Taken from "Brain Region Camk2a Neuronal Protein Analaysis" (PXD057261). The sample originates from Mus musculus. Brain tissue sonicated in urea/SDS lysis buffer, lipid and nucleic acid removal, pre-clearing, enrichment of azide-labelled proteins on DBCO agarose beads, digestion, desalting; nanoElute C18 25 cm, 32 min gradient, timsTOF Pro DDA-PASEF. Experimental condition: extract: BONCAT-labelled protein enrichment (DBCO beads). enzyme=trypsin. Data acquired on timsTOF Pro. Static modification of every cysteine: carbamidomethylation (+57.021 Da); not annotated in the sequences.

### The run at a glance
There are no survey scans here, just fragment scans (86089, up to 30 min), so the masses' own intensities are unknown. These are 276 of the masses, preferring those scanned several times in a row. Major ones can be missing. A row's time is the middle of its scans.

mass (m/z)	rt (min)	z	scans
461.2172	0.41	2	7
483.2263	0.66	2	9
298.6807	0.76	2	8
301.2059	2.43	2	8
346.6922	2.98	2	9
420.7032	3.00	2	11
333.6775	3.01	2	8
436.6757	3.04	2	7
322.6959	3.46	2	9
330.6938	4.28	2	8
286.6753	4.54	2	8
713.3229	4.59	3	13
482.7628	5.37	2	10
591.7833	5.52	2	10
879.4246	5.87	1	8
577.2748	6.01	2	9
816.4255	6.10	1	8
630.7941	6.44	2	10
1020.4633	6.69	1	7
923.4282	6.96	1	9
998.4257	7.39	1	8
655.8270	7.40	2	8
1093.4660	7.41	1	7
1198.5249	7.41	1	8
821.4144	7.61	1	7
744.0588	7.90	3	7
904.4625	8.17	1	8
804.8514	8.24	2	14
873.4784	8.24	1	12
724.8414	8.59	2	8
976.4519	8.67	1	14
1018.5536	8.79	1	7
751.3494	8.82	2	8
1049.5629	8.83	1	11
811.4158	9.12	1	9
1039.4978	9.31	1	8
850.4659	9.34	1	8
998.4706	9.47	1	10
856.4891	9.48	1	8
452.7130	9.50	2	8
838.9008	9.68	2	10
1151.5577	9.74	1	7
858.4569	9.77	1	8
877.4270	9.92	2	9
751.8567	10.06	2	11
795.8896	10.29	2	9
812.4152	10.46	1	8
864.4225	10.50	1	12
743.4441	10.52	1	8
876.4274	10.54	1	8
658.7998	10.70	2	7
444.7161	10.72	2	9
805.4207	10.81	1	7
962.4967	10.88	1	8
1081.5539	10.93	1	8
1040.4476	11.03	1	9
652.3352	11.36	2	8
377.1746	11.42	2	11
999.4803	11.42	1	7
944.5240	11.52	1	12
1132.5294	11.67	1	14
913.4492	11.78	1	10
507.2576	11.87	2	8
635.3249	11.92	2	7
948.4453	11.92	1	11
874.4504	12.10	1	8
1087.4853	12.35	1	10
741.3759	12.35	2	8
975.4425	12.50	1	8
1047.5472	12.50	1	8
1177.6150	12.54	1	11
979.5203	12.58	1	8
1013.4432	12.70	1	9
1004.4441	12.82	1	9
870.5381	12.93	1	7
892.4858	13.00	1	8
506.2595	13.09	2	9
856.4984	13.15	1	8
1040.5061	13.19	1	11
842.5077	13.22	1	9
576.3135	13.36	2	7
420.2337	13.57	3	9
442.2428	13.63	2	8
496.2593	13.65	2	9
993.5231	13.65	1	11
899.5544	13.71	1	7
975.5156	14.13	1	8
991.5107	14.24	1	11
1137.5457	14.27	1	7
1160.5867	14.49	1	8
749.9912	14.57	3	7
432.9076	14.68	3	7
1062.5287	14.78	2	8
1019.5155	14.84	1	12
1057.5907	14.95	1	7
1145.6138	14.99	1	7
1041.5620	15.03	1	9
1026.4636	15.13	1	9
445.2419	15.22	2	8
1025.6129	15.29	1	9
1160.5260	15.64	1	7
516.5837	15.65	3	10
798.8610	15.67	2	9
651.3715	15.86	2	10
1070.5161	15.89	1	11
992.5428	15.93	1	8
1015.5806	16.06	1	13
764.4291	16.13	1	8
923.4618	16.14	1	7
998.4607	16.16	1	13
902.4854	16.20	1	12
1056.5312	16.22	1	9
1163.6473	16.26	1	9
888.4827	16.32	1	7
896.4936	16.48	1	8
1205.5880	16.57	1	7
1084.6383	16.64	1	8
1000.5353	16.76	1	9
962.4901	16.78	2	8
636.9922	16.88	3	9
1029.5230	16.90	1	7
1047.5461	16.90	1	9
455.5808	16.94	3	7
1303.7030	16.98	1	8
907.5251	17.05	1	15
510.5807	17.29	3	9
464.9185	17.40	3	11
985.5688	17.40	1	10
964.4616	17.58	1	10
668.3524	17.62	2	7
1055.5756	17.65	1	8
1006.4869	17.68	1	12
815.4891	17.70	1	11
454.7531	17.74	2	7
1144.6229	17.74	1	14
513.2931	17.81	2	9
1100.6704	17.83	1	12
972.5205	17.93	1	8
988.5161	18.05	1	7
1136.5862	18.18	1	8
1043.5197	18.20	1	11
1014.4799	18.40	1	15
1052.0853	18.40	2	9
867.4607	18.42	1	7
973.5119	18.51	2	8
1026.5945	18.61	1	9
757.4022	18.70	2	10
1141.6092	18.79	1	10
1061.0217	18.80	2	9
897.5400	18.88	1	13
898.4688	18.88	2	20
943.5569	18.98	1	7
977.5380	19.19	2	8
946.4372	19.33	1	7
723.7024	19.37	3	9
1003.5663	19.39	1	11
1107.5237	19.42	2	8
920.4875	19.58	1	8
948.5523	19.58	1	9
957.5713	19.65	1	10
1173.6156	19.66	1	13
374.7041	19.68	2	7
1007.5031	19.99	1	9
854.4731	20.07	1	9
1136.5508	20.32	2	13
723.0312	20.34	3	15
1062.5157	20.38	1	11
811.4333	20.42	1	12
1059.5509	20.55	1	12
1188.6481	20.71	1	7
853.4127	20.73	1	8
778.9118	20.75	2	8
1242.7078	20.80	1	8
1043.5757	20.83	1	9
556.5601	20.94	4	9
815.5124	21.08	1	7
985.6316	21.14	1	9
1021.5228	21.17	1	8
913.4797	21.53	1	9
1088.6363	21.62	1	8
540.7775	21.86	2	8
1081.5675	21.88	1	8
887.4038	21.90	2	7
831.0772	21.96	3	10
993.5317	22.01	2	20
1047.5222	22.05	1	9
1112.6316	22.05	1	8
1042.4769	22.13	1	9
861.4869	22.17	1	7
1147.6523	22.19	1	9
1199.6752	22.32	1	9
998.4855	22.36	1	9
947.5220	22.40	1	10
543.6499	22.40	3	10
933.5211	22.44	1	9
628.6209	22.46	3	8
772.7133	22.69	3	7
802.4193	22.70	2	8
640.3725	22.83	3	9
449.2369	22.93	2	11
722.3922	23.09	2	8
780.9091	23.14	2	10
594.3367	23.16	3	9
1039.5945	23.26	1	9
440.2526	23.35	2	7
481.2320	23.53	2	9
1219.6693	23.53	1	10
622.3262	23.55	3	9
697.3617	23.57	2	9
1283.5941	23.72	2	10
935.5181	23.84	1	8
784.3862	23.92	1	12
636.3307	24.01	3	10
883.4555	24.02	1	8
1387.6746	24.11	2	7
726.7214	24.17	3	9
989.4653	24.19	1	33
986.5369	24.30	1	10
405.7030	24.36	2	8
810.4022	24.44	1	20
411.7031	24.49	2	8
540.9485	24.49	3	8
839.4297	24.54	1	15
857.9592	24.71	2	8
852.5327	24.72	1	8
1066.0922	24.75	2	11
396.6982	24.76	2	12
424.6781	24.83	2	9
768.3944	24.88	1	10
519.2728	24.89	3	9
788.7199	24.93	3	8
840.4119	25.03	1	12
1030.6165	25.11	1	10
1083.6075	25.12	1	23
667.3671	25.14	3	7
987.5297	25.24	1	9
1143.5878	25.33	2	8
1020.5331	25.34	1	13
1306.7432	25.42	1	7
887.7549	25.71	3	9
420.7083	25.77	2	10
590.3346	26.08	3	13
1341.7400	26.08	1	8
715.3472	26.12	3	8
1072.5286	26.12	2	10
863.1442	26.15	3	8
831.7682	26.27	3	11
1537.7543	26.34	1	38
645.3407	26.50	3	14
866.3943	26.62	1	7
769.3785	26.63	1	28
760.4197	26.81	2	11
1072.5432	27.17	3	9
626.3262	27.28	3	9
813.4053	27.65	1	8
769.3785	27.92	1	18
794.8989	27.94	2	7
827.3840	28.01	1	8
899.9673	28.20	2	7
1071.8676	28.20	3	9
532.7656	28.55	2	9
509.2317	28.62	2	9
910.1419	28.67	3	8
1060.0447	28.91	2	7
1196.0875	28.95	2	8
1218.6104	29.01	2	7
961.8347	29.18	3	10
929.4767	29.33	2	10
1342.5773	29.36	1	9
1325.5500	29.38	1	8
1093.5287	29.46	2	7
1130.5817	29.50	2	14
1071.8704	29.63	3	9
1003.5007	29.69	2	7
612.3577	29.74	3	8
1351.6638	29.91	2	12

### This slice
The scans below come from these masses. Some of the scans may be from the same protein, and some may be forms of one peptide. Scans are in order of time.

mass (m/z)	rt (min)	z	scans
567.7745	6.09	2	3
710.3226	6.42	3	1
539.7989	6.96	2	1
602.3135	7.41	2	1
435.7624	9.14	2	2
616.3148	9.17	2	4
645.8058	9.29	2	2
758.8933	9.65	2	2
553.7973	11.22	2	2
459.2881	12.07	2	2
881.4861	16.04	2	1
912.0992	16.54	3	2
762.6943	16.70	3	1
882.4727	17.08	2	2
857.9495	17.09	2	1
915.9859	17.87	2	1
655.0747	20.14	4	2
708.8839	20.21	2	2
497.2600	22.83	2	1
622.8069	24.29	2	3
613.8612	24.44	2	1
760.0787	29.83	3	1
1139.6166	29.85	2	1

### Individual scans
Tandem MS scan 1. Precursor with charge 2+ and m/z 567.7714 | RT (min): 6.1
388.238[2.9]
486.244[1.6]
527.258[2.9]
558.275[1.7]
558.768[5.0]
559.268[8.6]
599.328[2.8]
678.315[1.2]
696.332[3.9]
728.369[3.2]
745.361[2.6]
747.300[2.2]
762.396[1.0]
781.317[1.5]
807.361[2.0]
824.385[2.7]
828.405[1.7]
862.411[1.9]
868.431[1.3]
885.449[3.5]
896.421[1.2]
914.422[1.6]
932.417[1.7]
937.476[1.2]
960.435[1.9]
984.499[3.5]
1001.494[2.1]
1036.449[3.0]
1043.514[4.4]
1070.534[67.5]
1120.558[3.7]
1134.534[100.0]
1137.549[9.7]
Best candidate: ANGM[Oxidation]ELDGRR
Confidence: about even
From: Transformer-2 protein homolog beta (Tra2b, P62996) (or a close relative), if the peptide is right
Assignments:
388.238[2.9] <y3>
486.244[1.6] <y4-NH3>
527.258[2.9] <none>
558.275[1.7] <none>
558.768[5.0] <parent-H2O^2>
559.268[8.6] <none>
599.328[2.8] <y5-NH3>
678.315[1.2] <none>
696.332[3.9] <none>
728.369[3.2] <y6-NH3>
745.361[2.6] <none>
747.300[2.2] <b7>
762.396[1.0] <none>
781.317[1.5] <none>
807.361[2.0] <none>
824.385[2.7] <none>
828.405[1.7] <none>
862.411[1.9] <none>
868.431[1.3] <none>
885.449[3.5] <y8-CH4SO>
896.421[1.2] <b9-CH4SO>
914.422[1.6] <none>
932.417[1.7] <y8-NH3>
937.476[1.2] <none>
960.435[1.9] <b9>
984.499[3.5] <none>
1001.494[2.1] <none>
1036.449[3.0] <none>
1043.514[4.4] <none>
1070.534[67.5] <none>
1120.558[3.7] <none>
1134.534[100.0] <parent>
1137.549[9.7] <none>

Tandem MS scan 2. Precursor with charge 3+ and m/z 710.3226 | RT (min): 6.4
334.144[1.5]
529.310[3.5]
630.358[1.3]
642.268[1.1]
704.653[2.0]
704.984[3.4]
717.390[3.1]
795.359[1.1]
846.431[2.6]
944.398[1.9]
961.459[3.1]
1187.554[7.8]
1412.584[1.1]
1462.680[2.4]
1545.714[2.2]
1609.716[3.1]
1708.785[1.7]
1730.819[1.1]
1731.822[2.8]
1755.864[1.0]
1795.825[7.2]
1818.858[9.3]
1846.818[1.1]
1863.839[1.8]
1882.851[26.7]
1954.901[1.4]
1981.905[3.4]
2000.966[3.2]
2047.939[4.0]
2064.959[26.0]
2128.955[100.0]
Best candidate: FPEPPINEDEDEDVKAER
Confidence: about even
From: Cholesterol transporter ABCA5 (Abca5, Q8K448), if the peptide is right
Assignments:
334.144[1.5] <none>
529.310[3.5] <none>
630.358[1.3] <none>
642.268[1.1] <none>
704.653[2.0] <parent-NH3^3>
704.984[3.4] <parent-NH3^3 M+1>
717.390[3.1] <y6>
795.359[1.1] <none>
846.431[2.6] <y7>
944.398[1.9] <none>
961.459[3.1] <y8>
1187.554[7.8] <none>
1412.584[1.1] <b12>
1462.680[2.4] <none>
1545.714[2.2] <none>
1609.716[3.1] <none>
1708.785[1.7] <none>
1730.819[1.1] <none>
1731.822[2.8] <none>
1755.864[1.0] <none>
1795.825[7.2] <none>
1818.858[9.3] <none>
1846.818[1.1] <none>
1863.839[1.8] <none>
1882.851[26.7] <none>
1954.901[1.4] <none>
1981.905[3.4] <y17>
2000.966[3.2] <none>
2047.939[4.0] <none>
2064.959[26.0] <none>
2128.955[100.0] <parent>

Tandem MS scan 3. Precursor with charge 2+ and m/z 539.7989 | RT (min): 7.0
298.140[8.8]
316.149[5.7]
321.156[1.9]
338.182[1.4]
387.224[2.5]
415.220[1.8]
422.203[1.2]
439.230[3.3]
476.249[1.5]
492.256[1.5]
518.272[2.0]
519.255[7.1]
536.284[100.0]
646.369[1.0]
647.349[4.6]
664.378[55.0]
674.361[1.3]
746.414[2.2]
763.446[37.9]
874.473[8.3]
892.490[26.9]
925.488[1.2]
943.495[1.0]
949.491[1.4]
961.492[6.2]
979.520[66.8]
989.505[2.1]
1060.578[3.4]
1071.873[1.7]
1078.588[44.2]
Best candidate: VSEVKPTYR
Confidence: almost certain
From: Transcriptional activator protein Pur-alpha (Pura, P42669)
Assignments:
298.140[8.8] <b3-H2O>
316.149[5.7] <b3>
321.156[1.9] <y2-NH3>
338.182[1.4] <y2>
387.224[2.5] <a4>
415.220[1.8] <b4>
422.203[1.2] <y3-NH3>
439.230[3.3] <y3>
476.249[1.5] <none>
492.256[1.5] <none>
518.272[2.0] <y4-H2O>
519.255[7.1] <y4-NH3>
536.284[100.0] <y4>
646.369[1.0] <y5-H2O>
647.349[4.6] <y5-NH3>
664.378[55.0] <y5>
674.361[1.3] <none>
746.414[2.2] <y6-NH3>
763.446[37.9] <y6>
874.473[8.3] <y7-H2O>
892.490[26.9] <y7>
925.488[1.2] <none>
943.495[1.0] <none>
949.491[1.4] <none>
961.492[6.2] <none>
979.520[66.8] <y8>
989.505[2.1] <none>
1060.578[3.4] <none>
1071.873[1.7] <none>
1078.588[44.2] <parent>

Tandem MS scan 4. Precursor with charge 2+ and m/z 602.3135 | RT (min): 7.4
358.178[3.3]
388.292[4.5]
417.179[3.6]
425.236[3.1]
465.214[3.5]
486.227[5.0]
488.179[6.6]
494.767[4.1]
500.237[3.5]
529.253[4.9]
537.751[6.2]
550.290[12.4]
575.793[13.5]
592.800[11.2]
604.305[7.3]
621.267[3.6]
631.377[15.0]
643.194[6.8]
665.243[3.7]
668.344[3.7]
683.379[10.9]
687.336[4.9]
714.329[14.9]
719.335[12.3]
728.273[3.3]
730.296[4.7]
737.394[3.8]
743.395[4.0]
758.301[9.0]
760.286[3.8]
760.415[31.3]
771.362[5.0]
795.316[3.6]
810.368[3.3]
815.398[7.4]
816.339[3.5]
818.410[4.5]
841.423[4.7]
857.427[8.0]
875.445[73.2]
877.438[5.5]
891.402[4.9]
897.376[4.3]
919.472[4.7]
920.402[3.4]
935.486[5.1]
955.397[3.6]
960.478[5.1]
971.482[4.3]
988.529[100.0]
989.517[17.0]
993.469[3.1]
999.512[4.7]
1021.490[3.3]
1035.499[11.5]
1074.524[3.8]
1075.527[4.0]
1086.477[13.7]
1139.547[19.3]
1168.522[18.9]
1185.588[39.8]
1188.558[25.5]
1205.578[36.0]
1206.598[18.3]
Best candidate: SQLDEENLKK
Confidence: almost certain
From: Serine/threonine-protein kinase SIK3 (Sik3, Q6P4S6)
Assignments:
358.178[3.3] <none>
388.292[4.5] <y3>
417.179[3.6] <none>
425.236[3.1] <none>
465.214[3.5] <none>
486.227[5.0] <none>
488.179[6.6] <none>
494.767[4.1] <y8^2>
500.237[3.5] <none>
529.253[4.9] <b9^2>
537.751[6.2] <none>
550.290[12.4] <y9-NH3^2>
575.793[13.5] <none>
592.800[11.2] <none>
604.305[7.3] <none>
621.267[3.6] <none>
631.377[15.0] <y5>
643.194[6.8] <none>
665.243[3.7] <none>
668.344[3.7] <none>
683.379[10.9] <none>
687.336[4.9] <none>
714.329[14.9] <none>
719.335[12.3] <none>
728.273[3.3] <none>
730.296[4.7] <none>
737.394[3.8] <none>
743.395[4.0] <y6-NH3>
758.301[9.0] <none>
760.286[3.8] <none>
760.415[31.3] <y6>
771.362[5.0] <none>
795.316[3.6] <none>
810.368[3.3] <none>
815.398[7.4] <none>
816.339[3.5] <b7>
818.410[4.5] <none>
841.423[4.7] <none>
857.427[8.0] <y7-H2O>
875.445[73.2] <y7>
877.438[5.5] <none>
891.402[4.9] <none>
897.376[4.3] <none>
919.472[4.7] <none>
920.402[3.4] <none>
935.486[5.1] <none>
955.397[3.6] <none>
960.478[5.1] <none>
971.482[4.3] <none>
988.529[100.0] <y8>
989.517[17.0] <none>
993.469[3.1] <none>
999.512[4.7] <none>
1021.490[3.3] <none>
1035.499[11.5] <none>
1074.524[3.8] <none>
1075.527[4.0] <none>
1086.477[13.7] <none>
1139.547[19.3] <none>
1168.522[18.9] <none>
1185.588[39.8] <none>
1188.558[25.5] <none>
1205.578[36.0] <none>
1206.598[18.3] <none>

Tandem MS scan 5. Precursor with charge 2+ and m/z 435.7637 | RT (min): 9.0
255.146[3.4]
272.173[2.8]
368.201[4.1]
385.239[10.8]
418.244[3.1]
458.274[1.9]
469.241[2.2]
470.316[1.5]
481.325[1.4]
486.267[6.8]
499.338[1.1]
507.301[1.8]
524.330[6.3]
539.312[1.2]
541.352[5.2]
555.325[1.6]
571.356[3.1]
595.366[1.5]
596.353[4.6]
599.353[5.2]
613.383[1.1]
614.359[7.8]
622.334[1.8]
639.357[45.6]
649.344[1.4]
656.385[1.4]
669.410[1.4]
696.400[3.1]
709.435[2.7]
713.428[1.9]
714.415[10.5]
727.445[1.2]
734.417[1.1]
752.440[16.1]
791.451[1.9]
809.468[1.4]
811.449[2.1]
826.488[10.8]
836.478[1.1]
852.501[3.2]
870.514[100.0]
Best candidate: TLDRLPR
Confidence: almost certain
From: Potassium voltage-gated channel subfamily B member 1 (Kcnb1, Q03717) (or a close relative)
Assignments:
255.146[3.4] <y2-NH3>
272.173[2.8] <y2>
368.201[4.1] <none>
385.239[10.8] <y6^2>
418.244[3.1] <none>
458.274[1.9] <a4>
469.241[2.2] <b4-NH3>
470.316[1.5] <none>
481.325[1.4] <none>
486.267[6.8] <b4>
499.338[1.1] <none>
507.301[1.8] <none>
524.330[6.3] <y4-NH3>
539.312[1.2] <none>
541.352[5.2] <y4>
555.325[1.6] <none>
571.356[3.1] <a5>
595.366[1.5] <none>
596.353[4.6] <none>
599.353[5.2] <b5>
613.383[1.1] <none>
614.359[7.8] <none>
622.334[1.8] <none>
639.357[45.6] <y5-NH3>
649.344[1.4] <none>
656.385[1.4] <y5>
669.410[1.4] <none>
696.400[3.1] <b6>
709.435[2.7] <none>
713.428[1.9] <none>
714.415[10.5] <none>
727.445[1.2] <none>
734.417[1.1] <none>
752.440[16.1] <y6-NH3>
791.451[1.9] <none>
809.468[1.4] <none>
811.449[2.1] <none>
826.488[10.8] <none>
836.478[1.1] <none>
852.501[3.2] <none>
870.514[100.0] <parent>

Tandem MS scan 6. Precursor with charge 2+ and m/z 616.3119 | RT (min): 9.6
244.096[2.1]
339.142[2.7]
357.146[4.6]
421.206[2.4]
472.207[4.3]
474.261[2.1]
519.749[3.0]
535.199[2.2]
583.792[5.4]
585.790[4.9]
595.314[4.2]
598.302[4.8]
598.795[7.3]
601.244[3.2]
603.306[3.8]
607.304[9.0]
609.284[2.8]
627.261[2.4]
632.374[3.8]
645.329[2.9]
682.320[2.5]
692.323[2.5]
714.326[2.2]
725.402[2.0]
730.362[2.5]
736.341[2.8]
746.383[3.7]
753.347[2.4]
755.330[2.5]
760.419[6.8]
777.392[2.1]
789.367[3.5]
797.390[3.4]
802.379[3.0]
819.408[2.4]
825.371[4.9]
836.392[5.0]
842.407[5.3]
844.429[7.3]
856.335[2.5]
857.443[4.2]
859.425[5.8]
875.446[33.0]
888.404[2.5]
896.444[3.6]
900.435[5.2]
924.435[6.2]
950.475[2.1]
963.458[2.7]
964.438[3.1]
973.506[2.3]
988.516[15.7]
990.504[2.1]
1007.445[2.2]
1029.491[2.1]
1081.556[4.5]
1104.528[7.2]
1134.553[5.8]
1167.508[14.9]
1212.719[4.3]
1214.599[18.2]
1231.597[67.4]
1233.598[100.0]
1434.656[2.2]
Best candidate: [Formyl]-SQLDEENLKK
Confidence: about even
From: Serine/threonine-protein kinase SIK3 (Sik3, Q6P4S6), if the peptide is right
Assignments:
244.096[2.1] <b2>
339.142[2.7] <none>
357.146[4.6] <none>
421.206[2.4] <none>
472.207[4.3] <b4>
474.261[2.1] <none>
519.749[3.0] <none>
535.199[2.2] <none>
583.792[5.4] <none>
585.790[4.9] <none>
595.314[4.2] <none>
598.302[4.8] <none>
598.795[7.3] <none>
601.244[3.2] <b5>
603.306[3.8] <none>
607.304[9.0] <parent-H2O^2>
609.284[2.8] <none>
627.261[2.4] <none>
632.374[3.8] <none>
645.329[2.9] <none>
682.320[2.5] <none>
692.323[2.5] <none>
714.326[2.2] <none>
725.402[2.0] <none>
730.362[2.5] <none>
736.341[2.8] <none>
746.383[3.7] <none>
753.347[2.4] <none>
755.330[2.5] <none>
760.419[6.8] <y6>
777.392[2.1] <none>
789.367[3.5] <none>
797.390[3.4] <none>
802.379[3.0] <none>
819.408[2.4] <none>
825.371[4.9] <none>
836.392[5.0] <none>
842.407[5.3] <none>
844.429[7.3] <none>
856.335[2.5] <none>
857.443[4.2] <y7-H2O>
859.425[5.8] <none>
875.446[33.0] <y7>
888.404[2.5] <none>
896.444[3.6] <none>
900.435[5.2] <none>
924.435[6.2] <none>
950.475[2.1] <none>
963.458[2.7] <none>
964.438[3.1] <none>
973.506[2.3] <none>
988.516[15.7] <y8>
990.504[2.1] <none>
1007.445[2.2] <none>
1029.491[2.1] <none>
1081.556[4.5] <none>
1104.528[7.2] <none>
1134.553[5.8] <none>
1167.508[14.9] <none>
1212.719[4.3] <none>
1214.599[18.2] <none>
1231.597[67.4] <none>
1233.598[100.0] <none>
1434.656[2.2] <none>

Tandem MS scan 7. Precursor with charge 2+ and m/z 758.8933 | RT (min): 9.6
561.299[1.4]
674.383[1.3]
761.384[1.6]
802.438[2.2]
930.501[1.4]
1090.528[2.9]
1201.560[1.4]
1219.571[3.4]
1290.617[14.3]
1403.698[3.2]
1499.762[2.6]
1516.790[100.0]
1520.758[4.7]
Best candidate: LIAECQQLKEER
Confidence: almost certain
From: Serine/threonine-protein kinase SIK3 (Sik3, Q6P4S6)
Assignments:
561.299[1.4] <y4>
674.383[1.3] <y5>
761.384[1.6] <none>
802.438[2.2] <y6>
930.501[1.4] <y7>
1090.528[2.9] <y8>
1201.560[1.4] <y9-H2O>
1219.571[3.4] <y9>
1290.617[14.3] <y10>
1403.698[3.2] <y11>
1499.762[2.6] <none>
1516.790[100.0] <none>
1520.758[4.7] <none>

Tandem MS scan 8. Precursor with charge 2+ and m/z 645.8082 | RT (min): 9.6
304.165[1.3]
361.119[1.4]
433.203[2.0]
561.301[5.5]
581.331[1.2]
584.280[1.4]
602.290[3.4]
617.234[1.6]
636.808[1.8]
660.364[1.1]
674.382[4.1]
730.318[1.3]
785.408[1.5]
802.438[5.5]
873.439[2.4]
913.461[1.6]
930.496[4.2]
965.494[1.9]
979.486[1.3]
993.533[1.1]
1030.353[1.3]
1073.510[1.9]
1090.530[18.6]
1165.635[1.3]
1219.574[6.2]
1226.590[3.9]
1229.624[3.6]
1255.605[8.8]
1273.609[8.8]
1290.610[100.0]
Compared with scan 7, the neutral mass is about 226.17 Da lighter. Recurring here: that scan's y4, y5, y6, y7, y8 and y9.
Best candidate: AECQQLKEER
Confidence: almost certain
From: Serine/threonine-protein kinase SIK3 (Sik3, Q6P4S6)
Assignments:
304.165[1.3] <y2>
361.119[1.4] <b3>
433.203[2.0] <y3>
561.301[5.5] <y4>
581.331[1.2] <none>
584.280[1.4] <none>
602.290[3.4] <none>
617.234[1.6] <b5>
636.808[1.8] <parent-H2O^2>
660.364[1.1] <none>
674.382[4.1] <y5>
730.318[1.3] <b6>
785.408[1.5] <y6-NH3>
802.438[5.5] <y6>
873.439[2.4] <none>
913.461[1.6] <none>
930.496[4.2] <y7>
965.494[1.9] <none>
979.486[1.3] <none>
993.533[1.1] <none>
1030.353[1.3] <none>
1073.510[1.9] <y8-NH3>
1090.530[18.6] <y8>
1165.635[1.3] <none>
1219.574[6.2] <y9>
1226.590[3.9] <none>
1229.624[3.6] <none>
1255.605[8.8] <none>
1273.609[8.8] <none>
1290.610[100.0] <parent>

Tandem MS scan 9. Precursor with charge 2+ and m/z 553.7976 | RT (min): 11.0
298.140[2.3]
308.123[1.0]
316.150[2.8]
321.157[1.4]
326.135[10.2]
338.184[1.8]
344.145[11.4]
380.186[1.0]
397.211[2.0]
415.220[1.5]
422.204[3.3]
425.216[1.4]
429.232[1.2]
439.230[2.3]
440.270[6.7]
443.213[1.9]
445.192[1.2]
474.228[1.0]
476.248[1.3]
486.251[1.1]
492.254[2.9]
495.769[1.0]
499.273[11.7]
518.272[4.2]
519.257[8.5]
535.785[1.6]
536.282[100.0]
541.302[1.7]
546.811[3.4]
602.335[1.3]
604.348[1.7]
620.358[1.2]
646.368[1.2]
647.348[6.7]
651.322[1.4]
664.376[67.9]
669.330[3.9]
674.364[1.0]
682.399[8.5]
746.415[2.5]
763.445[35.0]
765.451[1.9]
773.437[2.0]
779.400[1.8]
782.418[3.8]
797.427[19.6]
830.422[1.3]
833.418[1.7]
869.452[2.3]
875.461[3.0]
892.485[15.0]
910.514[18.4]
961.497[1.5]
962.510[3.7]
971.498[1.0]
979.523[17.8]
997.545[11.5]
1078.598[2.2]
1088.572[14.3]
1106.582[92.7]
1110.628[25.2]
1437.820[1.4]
Compared with scan 3, the neutral mass is about 28.00 Da heavier. The peaks in common include scan 3's y2, y3, y4, y5, y6, y7 and y8. Moved by the same mass: that scan's b3 to 344.145, b4 to 443.213.
Best candidate: [Formyl]-VSEVKPTYR
Confidence: highly likely
From: Transcriptional activator protein Pur-alpha (Pura, P42669)
Assignments:
298.140[2.3] <none>
308.123[1.0] <none>
316.150[2.8] <a3>
321.157[1.4] <y2-NH3>
326.135[10.2] <b3-H2O>
338.184[1.8] <y2>
344.145[11.4] <b3>
380.186[1.0] <none>
397.211[2.0] <none>
415.220[1.5] <a4>
422.204[3.3] <y3-NH3>
425.216[1.4] <none>
429.232[1.2] <none>
439.230[2.3] <y3>
440.270[6.7] <none>
443.213[1.9] <b4>
445.192[1.2] <none>
474.228[1.0] <none>
476.248[1.3] <none>
486.251[1.1] <none>
492.254[2.9] <none>
495.769[1.0] <none>
499.273[11.7] <none>
518.272[4.2] <y4-H2O>
519.257[8.5] <y4-NH3>
535.785[1.6] <none>
536.282[100.0] <y4>
541.302[1.7] <none>
546.811[3.4] <none>
602.335[1.3] <none>
604.348[1.7] <none>
620.358[1.2] <none>
646.368[1.2] <y5-H2O>
647.348[6.7] <y5-NH3>
651.322[1.4] <none>
664.376[67.9] <y5>
669.330[3.9] <none>
674.364[1.0] <none>
682.399[8.5] <none>
746.415[2.5] <y6-NH3>
763.445[35.0] <y6>
765.451[1.9] <none>
773.437[2.0] <none>
779.400[1.8] <none>
782.418[3.8] <none>
797.427[19.6] <none>
830.422[1.3] <none>
833.418[1.7] <none>
869.452[2.3] <none>
875.461[3.0] <y7-NH3>
892.485[15.0] <y7>
910.514[18.4] <none>
961.497[1.5] <none>
962.510[3.7] <none>
971.498[1.0] <none>
979.523[17.8] <y8>
997.545[11.5] <none>
1078.598[2.2] <none>
1088.572[14.3] <none>
1106.582[92.7] <parent>
1110.628[25.2] <none>
1437.820[1.4] <none>

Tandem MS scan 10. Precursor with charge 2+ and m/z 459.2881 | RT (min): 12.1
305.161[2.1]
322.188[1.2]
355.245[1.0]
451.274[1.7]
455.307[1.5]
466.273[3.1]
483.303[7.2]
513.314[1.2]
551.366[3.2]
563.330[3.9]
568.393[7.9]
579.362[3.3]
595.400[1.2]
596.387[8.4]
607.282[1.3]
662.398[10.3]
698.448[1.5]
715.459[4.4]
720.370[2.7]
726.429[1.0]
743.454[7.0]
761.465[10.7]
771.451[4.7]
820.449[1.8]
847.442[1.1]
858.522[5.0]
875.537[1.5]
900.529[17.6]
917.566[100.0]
Best candidate: RVVQIFR
Confidence: almost certain
From: Potassium voltage-gated channel subfamily B member 1 (Kcnb1, Q03717) (or a close relative)
Assignments:
305.161[2.1] <y2-NH3>
322.188[1.2] <y2>
355.245[1.0] <b3>
451.274[1.7] <none>
455.307[1.5] <a4>
466.273[3.1] <b4-NH3>
483.303[7.2] <b4>
513.314[1.2] <none>
551.366[3.2] <none>
563.330[3.9] <y4>
568.393[7.9] <a5>
579.362[3.3] <b5-NH3>
595.400[1.2] <none>
596.387[8.4] <b5>
607.282[1.3] <none>
662.398[10.3] <y5>
698.448[1.5] <none>
715.459[4.4] <a6>
720.370[2.7] <none>
726.429[1.0] <b6-NH3>
743.454[7.0] <b6>
761.465[10.7] <y6>
771.451[4.7] <none>
820.449[1.8] <none>
847.442[1.1] <none>
858.522[5.0] <none>
875.537[1.5] <none>
900.529[17.6] <none>
917.566[100.0] <parent>

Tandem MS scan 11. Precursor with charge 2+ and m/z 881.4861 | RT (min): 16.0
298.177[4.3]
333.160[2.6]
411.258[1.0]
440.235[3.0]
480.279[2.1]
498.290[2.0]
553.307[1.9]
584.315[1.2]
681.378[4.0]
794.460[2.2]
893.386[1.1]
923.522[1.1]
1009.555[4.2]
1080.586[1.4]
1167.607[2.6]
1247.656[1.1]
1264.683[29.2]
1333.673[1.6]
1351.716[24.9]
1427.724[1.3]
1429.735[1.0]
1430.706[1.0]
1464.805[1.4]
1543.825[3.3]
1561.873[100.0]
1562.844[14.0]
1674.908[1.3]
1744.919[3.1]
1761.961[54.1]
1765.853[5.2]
Best candidate: SIPISPSASQIQIQHR
Confidence: almost certain
From: Serine/threonine-protein kinase SIK3 (Sik3, Q6P4S6)
Assignments:
298.177[4.3] <b3>
333.160[2.6] <none>
411.258[1.0] <b4>
440.235[3.0] <y3>
480.279[2.1] <b5-H2O>
498.290[2.0] <b5>
553.307[1.9] <none>
584.315[1.2] <y10^2>
681.378[4.0] <y5>
794.460[2.2] <y6>
893.386[1.1] <none>
923.522[1.1] <none>
1009.555[4.2] <y8>
1080.586[1.4] <y9>
1167.607[2.6] <y10>
1247.656[1.1] <y11-NH3>
1264.683[29.2] <y11>
1333.673[1.6] <y12-H2O>
1351.716[24.9] <y12>
1427.724[1.3] <none>
1429.735[1.0] <none>
1430.706[1.0] <none>
1464.805[1.4] <y13>
1543.825[3.3] <y14-H2O>
1561.873[100.0] <y14>
1562.844[14.0] <none>
1674.908[1.3] <y15>
1744.919[3.1] <none>
1761.961[54.1] <parent>
1765.853[5.2] <none>

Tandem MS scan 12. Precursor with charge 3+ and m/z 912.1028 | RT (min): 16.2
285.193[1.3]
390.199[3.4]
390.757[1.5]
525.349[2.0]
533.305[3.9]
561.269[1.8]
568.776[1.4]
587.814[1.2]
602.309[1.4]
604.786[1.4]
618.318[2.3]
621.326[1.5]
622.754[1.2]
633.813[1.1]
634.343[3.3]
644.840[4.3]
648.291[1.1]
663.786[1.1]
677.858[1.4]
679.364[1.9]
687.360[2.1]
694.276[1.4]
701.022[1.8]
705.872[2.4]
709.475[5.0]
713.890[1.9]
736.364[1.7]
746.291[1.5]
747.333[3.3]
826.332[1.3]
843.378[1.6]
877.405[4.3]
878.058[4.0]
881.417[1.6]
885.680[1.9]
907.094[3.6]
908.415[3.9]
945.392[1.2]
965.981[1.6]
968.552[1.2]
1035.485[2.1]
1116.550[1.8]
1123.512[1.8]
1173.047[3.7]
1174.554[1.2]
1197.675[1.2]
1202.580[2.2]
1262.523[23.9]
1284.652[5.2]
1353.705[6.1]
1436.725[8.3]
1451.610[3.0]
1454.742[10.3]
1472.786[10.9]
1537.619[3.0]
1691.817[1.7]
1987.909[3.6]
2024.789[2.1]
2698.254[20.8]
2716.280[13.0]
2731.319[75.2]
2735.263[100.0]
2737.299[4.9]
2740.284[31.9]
Best candidate: RLAALALASSENSSTPEECEEVNEK
Confidence: highly likely
From: Nucleolar protein 56 (Nop56, Q9D6Z1)
Assignments:
285.193[1.3] <none>
390.199[3.4] <y3>
390.757[1.5] <b8^2>
525.349[2.0] <b5>
533.305[3.9] <b11-H2O^2>
561.269[1.8] <none>
568.776[1.4] <none>
587.814[1.2] <none>
602.309[1.4] <none>
604.786[1.4] <none>
618.318[2.3] <y5>
621.326[1.5] <none>
622.754[1.2] <y10-H2O^2>
633.813[1.1] <none>
634.343[3.3] <b13-NH3^2>
644.840[4.3] <none>
648.291[1.1] <none>
663.786[1.1] <none>
677.858[1.4] <b14-NH3^2>
679.364[1.9] <none>
687.360[2.1] <none>
694.276[1.4] <none>
701.022[1.8] <none>
705.872[2.4] <none>
709.475[5.0] <b7>
713.890[1.9] <none>
736.364[1.7] <none>
746.291[1.5] <none>
747.333[3.3] <none>
826.332[1.3] <y14^2>
843.378[1.6] <none>
877.405[4.3] <none>
878.058[4.0] <none>
881.417[1.6] <none>
885.680[1.9] <none>
907.094[3.6] <none>
908.415[3.9] <none>
945.392[1.2] <none>
965.981[1.6] <none>
968.552[1.2] <none>
1035.485[2.1] <none>
1116.550[1.8] <none>
1123.512[1.8] <b21^2>
1173.047[3.7] <b22^2>
1174.554[1.2] <none>
1197.675[1.2] <b12>
1202.580[2.2] <none>
1262.523[23.9] <y10>
1284.652[5.2] <none>
1353.705[6.1] <b14-H2O>
1436.725[8.3] <none>
1451.610[3.0] <none>
1454.742[10.3] <b15-H2O>
1472.786[10.9] <b15>
1537.619[3.0] <y13>
1691.817[1.7] <none>
1987.909[3.6] <b19>
2024.789[2.1] <none>
2698.254[20.8] <none>
2716.280[13.0] <none>
2731.319[75.2] <none>
2735.263[100.0] <none>
2737.299[4.9] <none>
2740.284[31.9] <none>

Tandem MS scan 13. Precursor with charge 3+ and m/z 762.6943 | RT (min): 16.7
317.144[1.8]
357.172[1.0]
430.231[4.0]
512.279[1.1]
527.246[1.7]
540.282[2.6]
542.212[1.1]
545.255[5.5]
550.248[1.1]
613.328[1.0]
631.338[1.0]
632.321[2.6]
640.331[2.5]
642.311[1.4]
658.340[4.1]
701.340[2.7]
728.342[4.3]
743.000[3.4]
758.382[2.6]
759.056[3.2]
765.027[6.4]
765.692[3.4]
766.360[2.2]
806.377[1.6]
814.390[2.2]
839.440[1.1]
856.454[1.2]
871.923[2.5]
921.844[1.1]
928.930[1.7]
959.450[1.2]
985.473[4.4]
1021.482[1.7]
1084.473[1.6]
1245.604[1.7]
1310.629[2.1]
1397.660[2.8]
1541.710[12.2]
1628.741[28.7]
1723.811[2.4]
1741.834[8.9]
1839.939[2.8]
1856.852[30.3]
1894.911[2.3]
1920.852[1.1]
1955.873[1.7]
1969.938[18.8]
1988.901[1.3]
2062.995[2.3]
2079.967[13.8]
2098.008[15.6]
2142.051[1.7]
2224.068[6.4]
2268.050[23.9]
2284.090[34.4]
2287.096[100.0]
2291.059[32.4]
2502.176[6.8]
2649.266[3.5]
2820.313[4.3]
Best candidate: TSQIDISSGSGLNDGQWHEVR
Confidence: highly likely
From: Contactin-associated protein-like 2 (Cntnap2, Q9CPW0)
Assignments:
317.144[1.8] <b3>
357.172[1.0] <none>
430.231[4.0] <b4>
512.279[1.1] <none>
527.246[1.7] <b5-H2O>
540.282[2.6] <y4>
542.212[1.1] <none>
545.255[5.5] <b5>
550.248[1.1] <none>
613.328[1.0] <none>
631.338[1.0] <none>
632.321[2.6] <none>
640.331[2.5] <b6-H2O>
642.311[1.4] <none>
658.340[4.1] <b6>
701.340[2.7] <none>
728.342[4.3] <b7-NH3>
743.000[3.4] <none>
758.382[2.6] <none>
759.056[3.2] <none>
765.027[6.4] <none>
765.692[3.4] <none>
766.360[2.2] <none>
806.377[1.6] <none>
814.390[2.2] <b8-H2O>
839.440[1.1] <none>
856.454[1.2] <none>
871.923[2.5] <none>
921.844[1.1] <none>
928.930[1.7] <y17^2>
959.450[1.2] <none>
985.473[4.4] <y18^2>
1021.482[1.7] <none>
1084.473[1.6] <none>
1245.604[1.7] <none>
1310.629[2.1] <y11>
1397.660[2.8] <y12>
1541.710[12.2] <y14>
1628.741[28.7] <y15>
1723.811[2.4] <y16-H2O>
1741.834[8.9] <y16>
1839.939[2.8] <none>
1856.852[30.3] <y17>
1894.911[2.3] <none>
1920.852[1.1] <none>
1955.873[1.7] <none>
1969.938[18.8] <y18>
1988.901[1.3] <none>
2062.995[2.3] <none>
2079.967[13.8] <y19-H2O>
2098.008[15.6] <y19>
2142.051[1.7] <none>
2224.068[6.4] <none>
2268.050[23.9] <none>
2284.090[34.4] <none>
2287.096[100.0] <none>
2291.059[32.4] <none>
2502.176[6.8] <none>
2649.266[3.5] <none>
2820.313[4.3] <none>

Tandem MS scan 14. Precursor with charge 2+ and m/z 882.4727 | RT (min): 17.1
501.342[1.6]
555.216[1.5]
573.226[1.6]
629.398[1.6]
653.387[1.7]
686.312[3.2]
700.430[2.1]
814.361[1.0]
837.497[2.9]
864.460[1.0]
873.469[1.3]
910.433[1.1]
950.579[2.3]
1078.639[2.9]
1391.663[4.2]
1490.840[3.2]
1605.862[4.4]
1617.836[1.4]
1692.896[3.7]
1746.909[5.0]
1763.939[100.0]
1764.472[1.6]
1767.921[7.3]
Best candidate: ASDGGANIQLHAQQLLK
Confidence: almost certain
From: Serine/threonine-protein kinase SIK3 (Sik3, Q6P4S6)
Assignments:
501.342[1.6] <y4>
555.216[1.5] <b7-H2O>
573.226[1.6] <b7>
629.398[1.6] <y5>
653.387[1.7] <y11^2>
686.312[3.2] <b8>
700.430[2.1] <y6>
814.361[1.0] <b9>
837.497[2.9] <y7>
864.460[1.0] <none>
873.469[1.3] <parent-H2O^2>
910.433[1.1] <b10-NH3>
950.579[2.3] <y8>
1078.639[2.9] <y9>
1391.663[4.2] <b14>
1490.840[3.2] <y14>
1605.862[4.4] <y15>
1617.836[1.4] <b16>
1692.896[3.7] <y16>
1746.909[5.0] <none>
1763.939[100.0] <parent>
1764.472[1.6] <none>
1767.921[7.3] <none>

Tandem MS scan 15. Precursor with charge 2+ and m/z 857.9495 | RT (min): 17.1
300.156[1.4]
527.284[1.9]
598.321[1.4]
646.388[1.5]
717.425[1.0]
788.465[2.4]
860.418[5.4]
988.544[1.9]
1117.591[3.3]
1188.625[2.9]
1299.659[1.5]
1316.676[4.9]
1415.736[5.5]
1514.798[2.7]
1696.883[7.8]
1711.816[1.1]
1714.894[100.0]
Best candidate: EAVVQAEEAAAEITRK
Confidence: almost certain
From: Nucleolar protein 56 (Nop56, Q9D6Z1)
Assignments:
300.156[1.4] <b3>
527.284[1.9] <b5>
598.321[1.4] <b6>
646.388[1.5] <y5>
717.425[1.0] <y6>
788.465[2.4] <y7>
860.418[5.4] <none>
988.544[1.9] <y9>
1117.591[3.3] <y10>
1188.625[2.9] <y11>
1299.659[1.5] <y12-NH3>
1316.676[4.9] <y12>
1415.736[5.5] <y13>
1514.798[2.7] <none>
1696.883[7.8] <none>
1711.816[1.1] <none>
1714.894[100.0] <parent>

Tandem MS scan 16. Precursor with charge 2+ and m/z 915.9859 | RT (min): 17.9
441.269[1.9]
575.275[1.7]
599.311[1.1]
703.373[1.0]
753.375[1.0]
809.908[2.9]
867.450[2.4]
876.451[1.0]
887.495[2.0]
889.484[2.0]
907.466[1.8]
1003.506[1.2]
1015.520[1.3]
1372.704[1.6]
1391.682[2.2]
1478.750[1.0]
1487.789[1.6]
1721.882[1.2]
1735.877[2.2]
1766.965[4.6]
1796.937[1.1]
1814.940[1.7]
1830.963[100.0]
Best candidate: VLLDLDM[Oxidation]QAIKDNQAK
Confidence: highly likely
From: Cholesterol transporter ABCA5 (Abca5, Q8K448)
Assignments:
441.269[1.9] <b4>
575.275[1.7] <y5>
599.311[1.1] <none>
703.373[1.0] <y6>
753.375[1.0] <y13^2>
809.908[2.9] <y14^2>
867.450[2.4] <none>
876.451[1.0] <none>
887.495[2.0] <y8>
889.484[2.0] <none>
907.466[1.8] <parent-NH3^2>
1003.506[1.2] <none>
1015.520[1.3] <b9>
1372.704[1.6] <y12-H2O>
1391.682[2.2] <none>
1478.750[1.0] <none>
1487.789[1.6] <none>
1721.882[1.2] <none>
1735.877[2.2] <none>
1766.965[4.6] <none>
1796.937[1.1] <none>
1814.940[1.7] <none>
1830.963[100.0] <parent>

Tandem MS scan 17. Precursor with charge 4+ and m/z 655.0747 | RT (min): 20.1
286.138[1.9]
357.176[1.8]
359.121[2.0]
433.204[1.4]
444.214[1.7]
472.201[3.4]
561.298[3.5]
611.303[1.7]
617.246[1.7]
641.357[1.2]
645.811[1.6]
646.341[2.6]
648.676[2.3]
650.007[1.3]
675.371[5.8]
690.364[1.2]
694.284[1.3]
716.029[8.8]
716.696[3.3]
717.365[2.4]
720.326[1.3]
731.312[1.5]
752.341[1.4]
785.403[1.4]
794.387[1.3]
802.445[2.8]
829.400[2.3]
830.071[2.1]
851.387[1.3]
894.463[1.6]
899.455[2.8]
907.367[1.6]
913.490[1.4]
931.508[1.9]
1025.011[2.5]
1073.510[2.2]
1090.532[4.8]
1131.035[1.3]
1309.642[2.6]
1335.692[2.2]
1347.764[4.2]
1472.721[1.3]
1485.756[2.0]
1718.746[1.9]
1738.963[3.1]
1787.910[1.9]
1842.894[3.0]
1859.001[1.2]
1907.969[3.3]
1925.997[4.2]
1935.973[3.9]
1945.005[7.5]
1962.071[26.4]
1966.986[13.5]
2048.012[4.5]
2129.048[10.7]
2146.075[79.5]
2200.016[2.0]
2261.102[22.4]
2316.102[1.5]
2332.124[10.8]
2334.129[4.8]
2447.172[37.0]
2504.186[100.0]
Against scan 7, this peptide measures about 1100.50 Da heavier. The peaks in common include scan 7's y4, y6 and y8. Moved by the same mass: that scan's y11 to 2504.186 (y21 here).
Best candidate: LGDADPNFDRLIAECQQLKEER
Confidence: almost certain
From: Serine/threonine-protein kinase SIK3 (Sik3, Q6P4S6)
Assignments:
286.138[1.9] <b3>
357.176[1.8] <b4>
359.121[2.0] <internal-GDAD>
433.204[1.4] <y3>
444.214[1.7] <none>
472.201[3.4] <b5>
561.298[3.5] <y4>
611.303[1.7] <none>
617.246[1.7] <none>
641.357[1.2] <none>
645.811[1.6] <y10^2>
646.341[2.6] <none>
648.676[2.3] <none>
650.007[1.3] <none>
675.371[5.8] <none>
690.364[1.2] <none>
694.284[1.3] <none>
716.029[8.8] <y17^3>
716.696[3.3] <none>
717.365[2.4] <none>
720.326[1.3] <none>
731.312[1.5] <none>
752.341[1.4] <none>
785.403[1.4] <y6-NH3>
794.387[1.3] <none>
802.445[2.8] <y6>
829.400[2.3] <none>
830.071[2.1] <none>
851.387[1.3] <none>
894.463[1.6] <y14^2>
899.455[2.8] <none>
907.367[1.6] <none>
913.490[1.4] <y7-NH3>
931.508[1.9] <none>
1025.011[2.5] <y16^2>
1073.510[2.2] <y8-NH3>
1090.532[4.8] <y8>
1131.035[1.3] <y18^2>
1309.642[2.6] <b12-H2O>
1335.692[2.2] <none>
1347.764[4.2] <none>
1472.721[1.3] <none>
1485.756[2.0] <none>
1718.746[1.9] <none>
1738.963[3.1] <none>
1787.910[1.9] <y14>
1842.894[3.0] <none>
1859.001[1.2] <none>
1907.969[3.3] <none>
1925.997[4.2] <none>
1935.973[3.9] <none>
1945.005[7.5] <none>
1962.071[26.4] <none>
1966.986[13.5] <none>
2048.012[4.5] <none>
2129.048[10.7] <y17-NH3>
2146.075[79.5] <y17>
2200.016[2.0] <none>
2261.102[22.4] <y18>
2316.102[1.5] <none>
2332.124[10.8] <y19>
2334.129[4.8] <none>
2447.172[37.0] <y20>
2504.186[100.0] <y21>

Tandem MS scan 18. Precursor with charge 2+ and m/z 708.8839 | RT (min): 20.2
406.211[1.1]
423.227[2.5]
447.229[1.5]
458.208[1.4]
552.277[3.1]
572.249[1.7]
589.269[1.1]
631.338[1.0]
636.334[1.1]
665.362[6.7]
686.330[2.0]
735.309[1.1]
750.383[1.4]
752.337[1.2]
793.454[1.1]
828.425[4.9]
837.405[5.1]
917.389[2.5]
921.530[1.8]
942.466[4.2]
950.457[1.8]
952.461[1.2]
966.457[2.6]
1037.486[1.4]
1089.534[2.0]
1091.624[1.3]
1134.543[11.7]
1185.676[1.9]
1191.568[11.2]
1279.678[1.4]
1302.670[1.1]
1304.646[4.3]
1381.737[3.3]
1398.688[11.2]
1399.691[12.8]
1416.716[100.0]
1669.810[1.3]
Best candidate: HSTGLQSLGFTLR
Confidence: highly likely
From: Potassium voltage-gated channel subfamily B member 1 (Kcnb1, Q03717) (or a close relative)
Assignments:
406.211[1.1] <none>
423.227[2.5] <none>
447.229[1.5] <none>
458.208[1.4] <none>
552.277[3.1] <none>
572.249[1.7] <none>
589.269[1.1] <none>
631.338[1.0] <y12-H2O^2>
636.334[1.1] <none>
665.362[6.7] <none>
686.330[2.0] <none>
735.309[1.1] <none>
750.383[1.4] <none>
752.337[1.2] <none>
793.454[1.1] <y7>
828.425[4.9] <none>
837.405[5.1] <none>
917.389[2.5] <none>
921.530[1.8] <y8>
942.466[4.2] <none>
950.457[1.8] <none>
952.461[1.2] <none>
966.457[2.6] <none>
1037.486[1.4] <none>
1089.534[2.0] <none>
1091.624[1.3] <y10>
1134.543[11.7] <none>
1185.676[1.9] <none>
1191.568[11.2] <none>
1279.678[1.4] <y12>
1302.670[1.1] <none>
1304.646[4.3] <none>
1381.737[3.3] <none>
1398.688[11.2] <none>
1399.691[12.8] <none>
1416.716[100.0] <none>
1669.810[1.3] <none>
Probably mixed in: ILGPAESDEFLAR/2 at m/z 709.37, with 750.383 = y6 | 837.405 = y7 | 966.457 = y8 | 1037.486 = y9 | 1134.543 = y10 | 1191.568 = y11 | 1304.646 = y12

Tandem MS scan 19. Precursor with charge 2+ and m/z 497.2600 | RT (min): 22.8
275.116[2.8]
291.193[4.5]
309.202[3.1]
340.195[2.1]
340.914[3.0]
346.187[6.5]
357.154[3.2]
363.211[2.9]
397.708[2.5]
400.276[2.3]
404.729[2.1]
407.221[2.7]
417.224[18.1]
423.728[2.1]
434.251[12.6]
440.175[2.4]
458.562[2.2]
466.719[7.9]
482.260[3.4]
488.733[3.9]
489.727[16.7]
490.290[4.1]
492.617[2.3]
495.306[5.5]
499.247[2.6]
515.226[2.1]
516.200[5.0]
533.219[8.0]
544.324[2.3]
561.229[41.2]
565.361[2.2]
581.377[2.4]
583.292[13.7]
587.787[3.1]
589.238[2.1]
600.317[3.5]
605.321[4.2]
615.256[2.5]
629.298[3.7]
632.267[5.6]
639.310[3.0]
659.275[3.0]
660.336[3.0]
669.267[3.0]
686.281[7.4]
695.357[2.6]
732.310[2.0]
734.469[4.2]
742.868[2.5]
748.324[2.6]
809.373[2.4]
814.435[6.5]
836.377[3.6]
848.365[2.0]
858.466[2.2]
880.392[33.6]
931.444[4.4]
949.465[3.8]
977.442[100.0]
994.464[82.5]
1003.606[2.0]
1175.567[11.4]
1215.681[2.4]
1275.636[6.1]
Best candidate: unassigned

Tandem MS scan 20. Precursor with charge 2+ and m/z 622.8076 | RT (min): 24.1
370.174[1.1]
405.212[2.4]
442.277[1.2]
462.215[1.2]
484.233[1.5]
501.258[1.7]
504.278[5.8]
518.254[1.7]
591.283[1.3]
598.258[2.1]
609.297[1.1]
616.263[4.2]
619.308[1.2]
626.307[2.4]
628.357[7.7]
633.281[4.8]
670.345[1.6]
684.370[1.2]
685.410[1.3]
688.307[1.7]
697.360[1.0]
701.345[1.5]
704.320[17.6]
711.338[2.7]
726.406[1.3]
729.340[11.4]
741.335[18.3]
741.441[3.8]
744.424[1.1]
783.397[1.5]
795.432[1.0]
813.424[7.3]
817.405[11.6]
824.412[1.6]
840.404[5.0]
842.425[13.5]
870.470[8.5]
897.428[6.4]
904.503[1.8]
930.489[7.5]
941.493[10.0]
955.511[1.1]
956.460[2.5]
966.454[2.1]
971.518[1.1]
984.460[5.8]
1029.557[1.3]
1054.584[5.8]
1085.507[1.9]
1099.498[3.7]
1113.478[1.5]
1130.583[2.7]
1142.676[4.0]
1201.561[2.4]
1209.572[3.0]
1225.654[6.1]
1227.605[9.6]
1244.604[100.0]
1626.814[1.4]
Best candidate: [Formyl]-RFFFDVGSNK
Confidence: less likely
From: Transcriptional activator protein Pur-alpha (Pura, P42669), if the peptide is right
Assignments:
370.174[1.1] <none>
405.212[2.4] <y4>
442.277[1.2] <none>
462.215[1.2] <b3-NH3>
484.233[1.5] <none>
501.258[1.7] <none>
504.278[5.8] <y5>
518.254[1.7] <none>
591.283[1.3] <none>
598.258[2.1] <none>
609.297[1.1] <none>
616.263[4.2] <none>
619.308[1.2] <y6>
626.307[2.4] <b4>
628.357[7.7] <none>
633.281[4.8] <none>
670.345[1.6] <none>
684.370[1.2] <none>
685.410[1.3] <none>
688.307[1.7] <none>
697.360[1.0] <none>
701.345[1.5] <none>
704.320[17.6] <none>
711.338[2.7] <none>
726.406[1.3] <none>
729.340[11.4] <none>
741.335[18.3] <b5>
741.441[3.8] <none>
744.424[1.1] <none>
783.397[1.5] <none>
795.432[1.0] <none>
813.424[7.3] <none>
817.405[11.6] <none>
824.412[1.6] <none>
840.404[5.0] <b6>
842.425[13.5] <none>
870.470[8.5] <none>
897.428[6.4] <b7>
904.503[1.8] <none>
930.489[7.5] <none>
941.493[10.0] <none>
955.511[1.1] <none>
956.460[2.5] <a8>
966.454[2.1] <b8-H2O>
971.518[1.1] <none>
984.460[5.8] <b8>
1029.557[1.3] <none>
1054.584[5.8] <none>
1085.507[1.9] <none>
1099.498[3.7] <none>
1113.478[1.5] <none>
1130.583[2.7] <none>
1142.676[4.0] <none>
1201.561[2.4] <none>
1209.572[3.0] <none>
1225.654[6.1] <none>
1227.605[9.6] <none>
1244.604[100.0] <parent>
1626.814[1.4] <none>

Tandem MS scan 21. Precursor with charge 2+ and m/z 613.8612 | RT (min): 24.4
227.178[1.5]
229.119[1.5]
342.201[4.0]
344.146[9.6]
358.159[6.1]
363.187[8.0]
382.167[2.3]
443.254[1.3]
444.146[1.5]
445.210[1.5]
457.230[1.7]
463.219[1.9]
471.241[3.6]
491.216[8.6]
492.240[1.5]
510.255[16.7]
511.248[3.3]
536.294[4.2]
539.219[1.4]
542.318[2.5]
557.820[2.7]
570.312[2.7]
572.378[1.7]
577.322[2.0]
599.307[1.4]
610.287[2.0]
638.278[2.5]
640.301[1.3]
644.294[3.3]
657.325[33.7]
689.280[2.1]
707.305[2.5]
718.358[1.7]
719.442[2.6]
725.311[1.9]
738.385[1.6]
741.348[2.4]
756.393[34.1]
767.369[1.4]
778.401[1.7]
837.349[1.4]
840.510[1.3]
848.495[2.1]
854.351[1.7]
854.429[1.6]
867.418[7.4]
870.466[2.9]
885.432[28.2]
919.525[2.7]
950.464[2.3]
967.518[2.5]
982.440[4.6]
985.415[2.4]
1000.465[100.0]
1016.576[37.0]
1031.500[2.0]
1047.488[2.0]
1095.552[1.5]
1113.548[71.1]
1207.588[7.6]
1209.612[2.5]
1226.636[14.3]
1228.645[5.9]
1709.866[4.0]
Best candidate: LPPAEFAQLIK
Confidence: highly likely
From: Serine/threonine-protein kinase SIK3 (Sik3, Q6P4S6)
Assignments:
227.178[1.5] <none>
229.119[1.5] <none>
342.201[4.0] <none>
344.146[9.6] <none>
358.159[6.1] <none>
363.187[8.0] <none>
382.167[2.3] <none>
443.254[1.3] <none>
444.146[1.5] <none>
445.210[1.5] <none>
457.230[1.7] <none>
463.219[1.9] <none>
471.241[3.6] <none>
491.216[8.6] <none>
492.240[1.5] <none>
510.255[16.7] <none>
511.248[3.3] <none>
536.294[4.2] <none>
539.219[1.4] <none>
542.318[2.5] <none>
557.820[2.7] <none>
570.312[2.7] <none>
572.378[1.7] <y5>
577.322[2.0] <none>
599.307[1.4] <none>
610.287[2.0] <none>
638.278[2.5] <none>
640.301[1.3] <none>
644.294[3.3] <none>
657.325[33.7] <none>
689.280[2.1] <none>
707.305[2.5] <none>
718.358[1.7] <none>
719.442[2.6] <y6>
725.311[1.9] <none>
738.385[1.6] <none>
741.348[2.4] <none>
756.393[34.1] <none>
767.369[1.4] <none>
778.401[1.7] <none>
837.349[1.4] <none>
840.510[1.3] <none>
848.495[2.1] <y7>
854.351[1.7] <none>
854.429[1.6] <b8>
867.418[7.4] <none>
870.466[2.9] <none>
885.432[28.2] <none>
919.525[2.7] <y8>
950.464[2.3] <none>
967.518[2.5] <b9>
982.440[4.6] <none>
985.415[2.4] <none>
1000.465[100.0] <none>
1016.576[37.0] <y9>
1031.500[2.0] <none>
1047.488[2.0] <none>
1095.552[1.5] <none>
1113.548[71.1] <none>
1207.588[7.6] <none>
1209.612[2.5] <none>
1226.636[14.3] <none>
1228.645[5.9] <none>
1709.866[4.0] <none>

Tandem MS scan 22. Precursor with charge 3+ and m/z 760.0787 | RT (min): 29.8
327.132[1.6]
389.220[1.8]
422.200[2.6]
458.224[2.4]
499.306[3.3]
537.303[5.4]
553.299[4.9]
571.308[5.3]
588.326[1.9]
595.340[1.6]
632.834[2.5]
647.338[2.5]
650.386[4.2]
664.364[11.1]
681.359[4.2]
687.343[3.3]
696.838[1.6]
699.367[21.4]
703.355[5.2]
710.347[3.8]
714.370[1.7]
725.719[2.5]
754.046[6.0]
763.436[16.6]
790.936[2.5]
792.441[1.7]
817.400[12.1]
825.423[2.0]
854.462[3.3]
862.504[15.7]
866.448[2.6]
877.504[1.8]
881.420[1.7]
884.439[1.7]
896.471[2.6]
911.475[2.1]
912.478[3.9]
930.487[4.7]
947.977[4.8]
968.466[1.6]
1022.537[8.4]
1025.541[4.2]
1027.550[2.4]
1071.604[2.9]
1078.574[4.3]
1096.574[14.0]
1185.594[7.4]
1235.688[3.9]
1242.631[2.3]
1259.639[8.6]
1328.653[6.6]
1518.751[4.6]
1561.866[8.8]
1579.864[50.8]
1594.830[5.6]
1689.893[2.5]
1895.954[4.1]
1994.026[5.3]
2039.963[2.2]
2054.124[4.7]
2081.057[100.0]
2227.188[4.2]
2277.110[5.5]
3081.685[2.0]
Best candidate: EQSLLQPPTLQLLNGM[Oxidation]GPLGR
Confidence: highly likely
From: Serine/threonine-protein kinase SIK3 (Sik3, Q6P4S6)
Assignments:
327.132[1.6] <b3-H2O>
389.220[1.8] <none>
422.200[2.6] <none>
458.224[2.4] <b4>
499.306[3.3] <none>
537.303[5.4] <internal-PPTLQ>
553.299[4.9] <b5-H2O>
571.308[5.3] <b5>
588.326[1.9] <none>
595.340[1.6] <none>
632.834[2.5] <none>
647.338[2.5] <none>
650.386[4.2] <internal-PPTLQL>
664.364[11.1] <none>
681.359[4.2] <b6-H2O>
687.343[3.3] <none>
696.838[1.6] <none>
699.367[21.4] <b6>
703.355[5.2] <y7>
710.347[3.8] <none>
714.370[1.7] <none>
725.719[2.5] <none>
754.046[6.0] <none>
763.436[16.6] <none>
790.936[2.5] <none>
792.441[1.7] <none>
817.400[12.1] <y8>
825.423[2.0] <none>
854.462[3.3] <y16^2>
862.504[15.7] <none>
866.448[2.6] <none>
877.504[1.8] <none>
881.420[1.7] <none>
884.439[1.7] <none>
896.471[2.6] <none>
911.475[2.1] <none>
912.478[3.9] <none>
930.487[4.7] <y9>
947.977[4.8] <none>
968.466[1.6] <none>
1022.537[8.4] <none>
1025.541[4.2] <none>
1027.550[2.4] <none>
1071.604[2.9] <none>
1078.574[4.3] <none>
1096.574[14.0] <none>
1185.594[7.4] <none>
1235.688[3.9] <none>
1242.631[2.3] <none>
1259.639[8.6] <none>
1328.653[6.6] <none>
1518.751[4.6] <none>
1561.866[8.8] <none>
1579.864[50.8] <y15>
1594.830[5.6] <none>
1689.893[2.5] <none>
1895.954[4.1] <none>
1994.026[5.3] <none>
2039.963[2.2] <none>
2054.124[4.7] <none>
2081.057[100.0] <none>
2227.188[4.2] <none>
2277.110[5.5] <none>
3081.685[2.0] <none>
Probably mixed in: SLSVYHPQLAYCVVQFLEK/3 at m/z 761.06, with 664.364 = y5 | 687.343 = b6 | 763.436 = y6 | 862.504 = y7 | 1022.537 = y8 | 1025.541 = b9 | 1096.574 = b10 | 1185.594 = y9 | 1259.639 = b11 | 1594.830 = y13 | 1994.026 = y16 | 2081.057 = y17

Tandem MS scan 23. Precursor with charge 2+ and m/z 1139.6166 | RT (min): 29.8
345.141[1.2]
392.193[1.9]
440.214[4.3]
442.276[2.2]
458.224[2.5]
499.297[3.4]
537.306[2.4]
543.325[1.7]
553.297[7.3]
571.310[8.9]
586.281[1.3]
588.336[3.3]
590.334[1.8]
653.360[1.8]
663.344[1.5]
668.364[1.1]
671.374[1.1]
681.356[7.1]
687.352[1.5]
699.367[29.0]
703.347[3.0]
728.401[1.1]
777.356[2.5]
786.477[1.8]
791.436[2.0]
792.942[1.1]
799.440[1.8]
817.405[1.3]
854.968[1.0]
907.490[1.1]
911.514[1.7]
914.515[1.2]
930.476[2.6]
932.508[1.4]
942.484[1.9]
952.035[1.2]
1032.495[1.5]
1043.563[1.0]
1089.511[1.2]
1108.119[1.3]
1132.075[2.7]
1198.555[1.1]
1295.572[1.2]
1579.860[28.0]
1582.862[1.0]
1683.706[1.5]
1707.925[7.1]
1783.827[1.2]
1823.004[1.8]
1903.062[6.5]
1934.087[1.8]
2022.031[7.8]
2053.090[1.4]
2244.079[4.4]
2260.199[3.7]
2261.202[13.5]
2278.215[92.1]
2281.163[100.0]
The same neutral mass as scan 22, in a different charge state and at about the same time. Recurring here: that scan's b4, b5, b6, y7, y8, y9 and y15.
Best candidate: EQSLLQPPTLQLLNGM[Oxidation]GPLGR
Confidence: almost certain
From: Serine/threonine-protein kinase SIK3 (Sik3, Q6P4S6)
Assignments:
345.141[1.2] <b3>
392.193[1.9] <none>
440.214[4.3] <b4-H2O>
442.276[2.2] <y4>
458.224[2.5] <b4>
499.297[3.4] <y5>
537.306[2.4] <internal-PPTLQ>
543.325[1.7] <none>
553.297[7.3] <b5-H2O>
571.310[8.9] <b5>
586.281[1.3] <none>
588.336[3.3] <none>
590.334[1.8] <none>
653.360[1.8] <none>
663.344[1.5] <none>
668.364[1.1] <none>
671.374[1.1] <a6>
681.356[7.1] <b6-H2O>
687.352[1.5] <none>
699.367[29.0] <b6>
703.347[3.0] <y7>
728.401[1.1] <none>
777.356[2.5] <none>
786.477[1.8] <none>
791.436[2.0] <none>
792.942[1.1] <none>
799.440[1.8] <none>
817.405[1.3] <y8>
854.968[1.0] <none>
907.490[1.1] <none>
911.514[1.7] <none>
914.515[1.2] <none>
930.476[2.6] <y9>
932.508[1.4] <none>
942.484[1.9] <none>
952.035[1.2] <none>
1032.495[1.5] <none>
1043.563[1.0] <y10>
1089.511[1.2] <none>
1108.119[1.3] <none>
1132.075[2.7] <none>
1198.555[1.1] <none>
1295.572[1.2] <none>
1579.860[28.0] <y15>
1582.862[1.0] <none>
1683.706[1.5] <none>
1707.925[7.1] <y16>
1783.827[1.2] <none>
1823.004[1.8] <none>
1903.062[6.5] <none>
1934.087[1.8] <y18>
2022.031[7.8] <none>
2053.090[1.4] <none>
2244.079[4.4] <none>
2260.199[3.7] <none>
2261.202[13.5] <none>
2278.215[92.1] <parent>
2281.163[100.0] <none>

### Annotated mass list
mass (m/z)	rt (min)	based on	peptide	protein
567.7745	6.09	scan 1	ANGM[Oxidation]ELDGRR (uncertain)	Tra2b (or a close relative), if the peptide is right
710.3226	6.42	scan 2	FPEPPINEDEDEDVKAER (uncertain)	Abca5, if the peptide is right
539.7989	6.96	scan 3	VSEVKPTYR	Pura
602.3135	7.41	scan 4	SQLDEENLKK	Sik3
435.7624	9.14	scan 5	TLDRLPR	Kcnb1 (or a close relative)
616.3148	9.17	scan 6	[Formyl]-SQLDEENLKK (only a guess)	Sik3, if the peptide is right
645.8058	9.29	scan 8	AECQQLKEER	Sik3
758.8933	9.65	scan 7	LIAECQQLKEER	Sik3
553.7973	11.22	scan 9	[Formyl]-VSEVKPTYR	Pura
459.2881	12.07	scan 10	RVVQIFR	Kcnb1 (or a close relative)
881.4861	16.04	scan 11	SIPISPSASQIQIQHR	Sik3
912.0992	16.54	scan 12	RLAALALASSENSSTPEECEEVNEK	Nop56
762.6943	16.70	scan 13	TSQIDISSGSGLNDGQWHEVR	Cntnap2
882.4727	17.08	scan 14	ASDGGANIQLHAQQLLK	Sik3
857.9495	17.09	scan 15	EAVVQAEEAAAEITRK	Nop56
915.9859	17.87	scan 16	VLLDLDM[Oxidation]QAIKDNQAK	Abca5
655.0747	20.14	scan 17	LGDADPNFDRLIAECQQLKEER	Sik3
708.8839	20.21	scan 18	HSTGLQSLGFTLR	Kcnb1 (or a close relative)
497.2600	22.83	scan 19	unknown	-
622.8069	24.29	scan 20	[Formyl]-RFFFDVGSNK (only a guess)	Pura, if the peptide is right
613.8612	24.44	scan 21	LPPAEFAQLIK	Sik3
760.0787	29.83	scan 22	EQSLLQPPTLQLLNGM[Oxidation]GPLGR	Sik3
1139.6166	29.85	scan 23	EQSLLQPPTLQLLNGM[Oxidation]GPLGR	Sik3

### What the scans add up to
- Scans 4, 7, 8, 11, 14, 17, 21, 22 and 23: 8 peptides of Serine/threonine-protein kinase SIK3 (Sik3, Q6P4S6). These scans cover residues 100-109, 319-340, 528-548, 550-566, 880-895 and 1035-1045 of its 1369 residues. Scan 6 may belong here too.
- Scans 5, 10 and 18: 3 peptides of Potassium voltage-gated channel subfamily B member 1 (Kcnb1, Q03717). These scans cover residues 48-54, 294-300 and 313-325 of its 857 residues. Each could also come from a close relative.
- Scans 12 and 15: 2 peptides of Nucleolar protein 56 (Nop56, Q9D6Z1). These scans cover residues 423-438 and 453-477 of its 580 residues.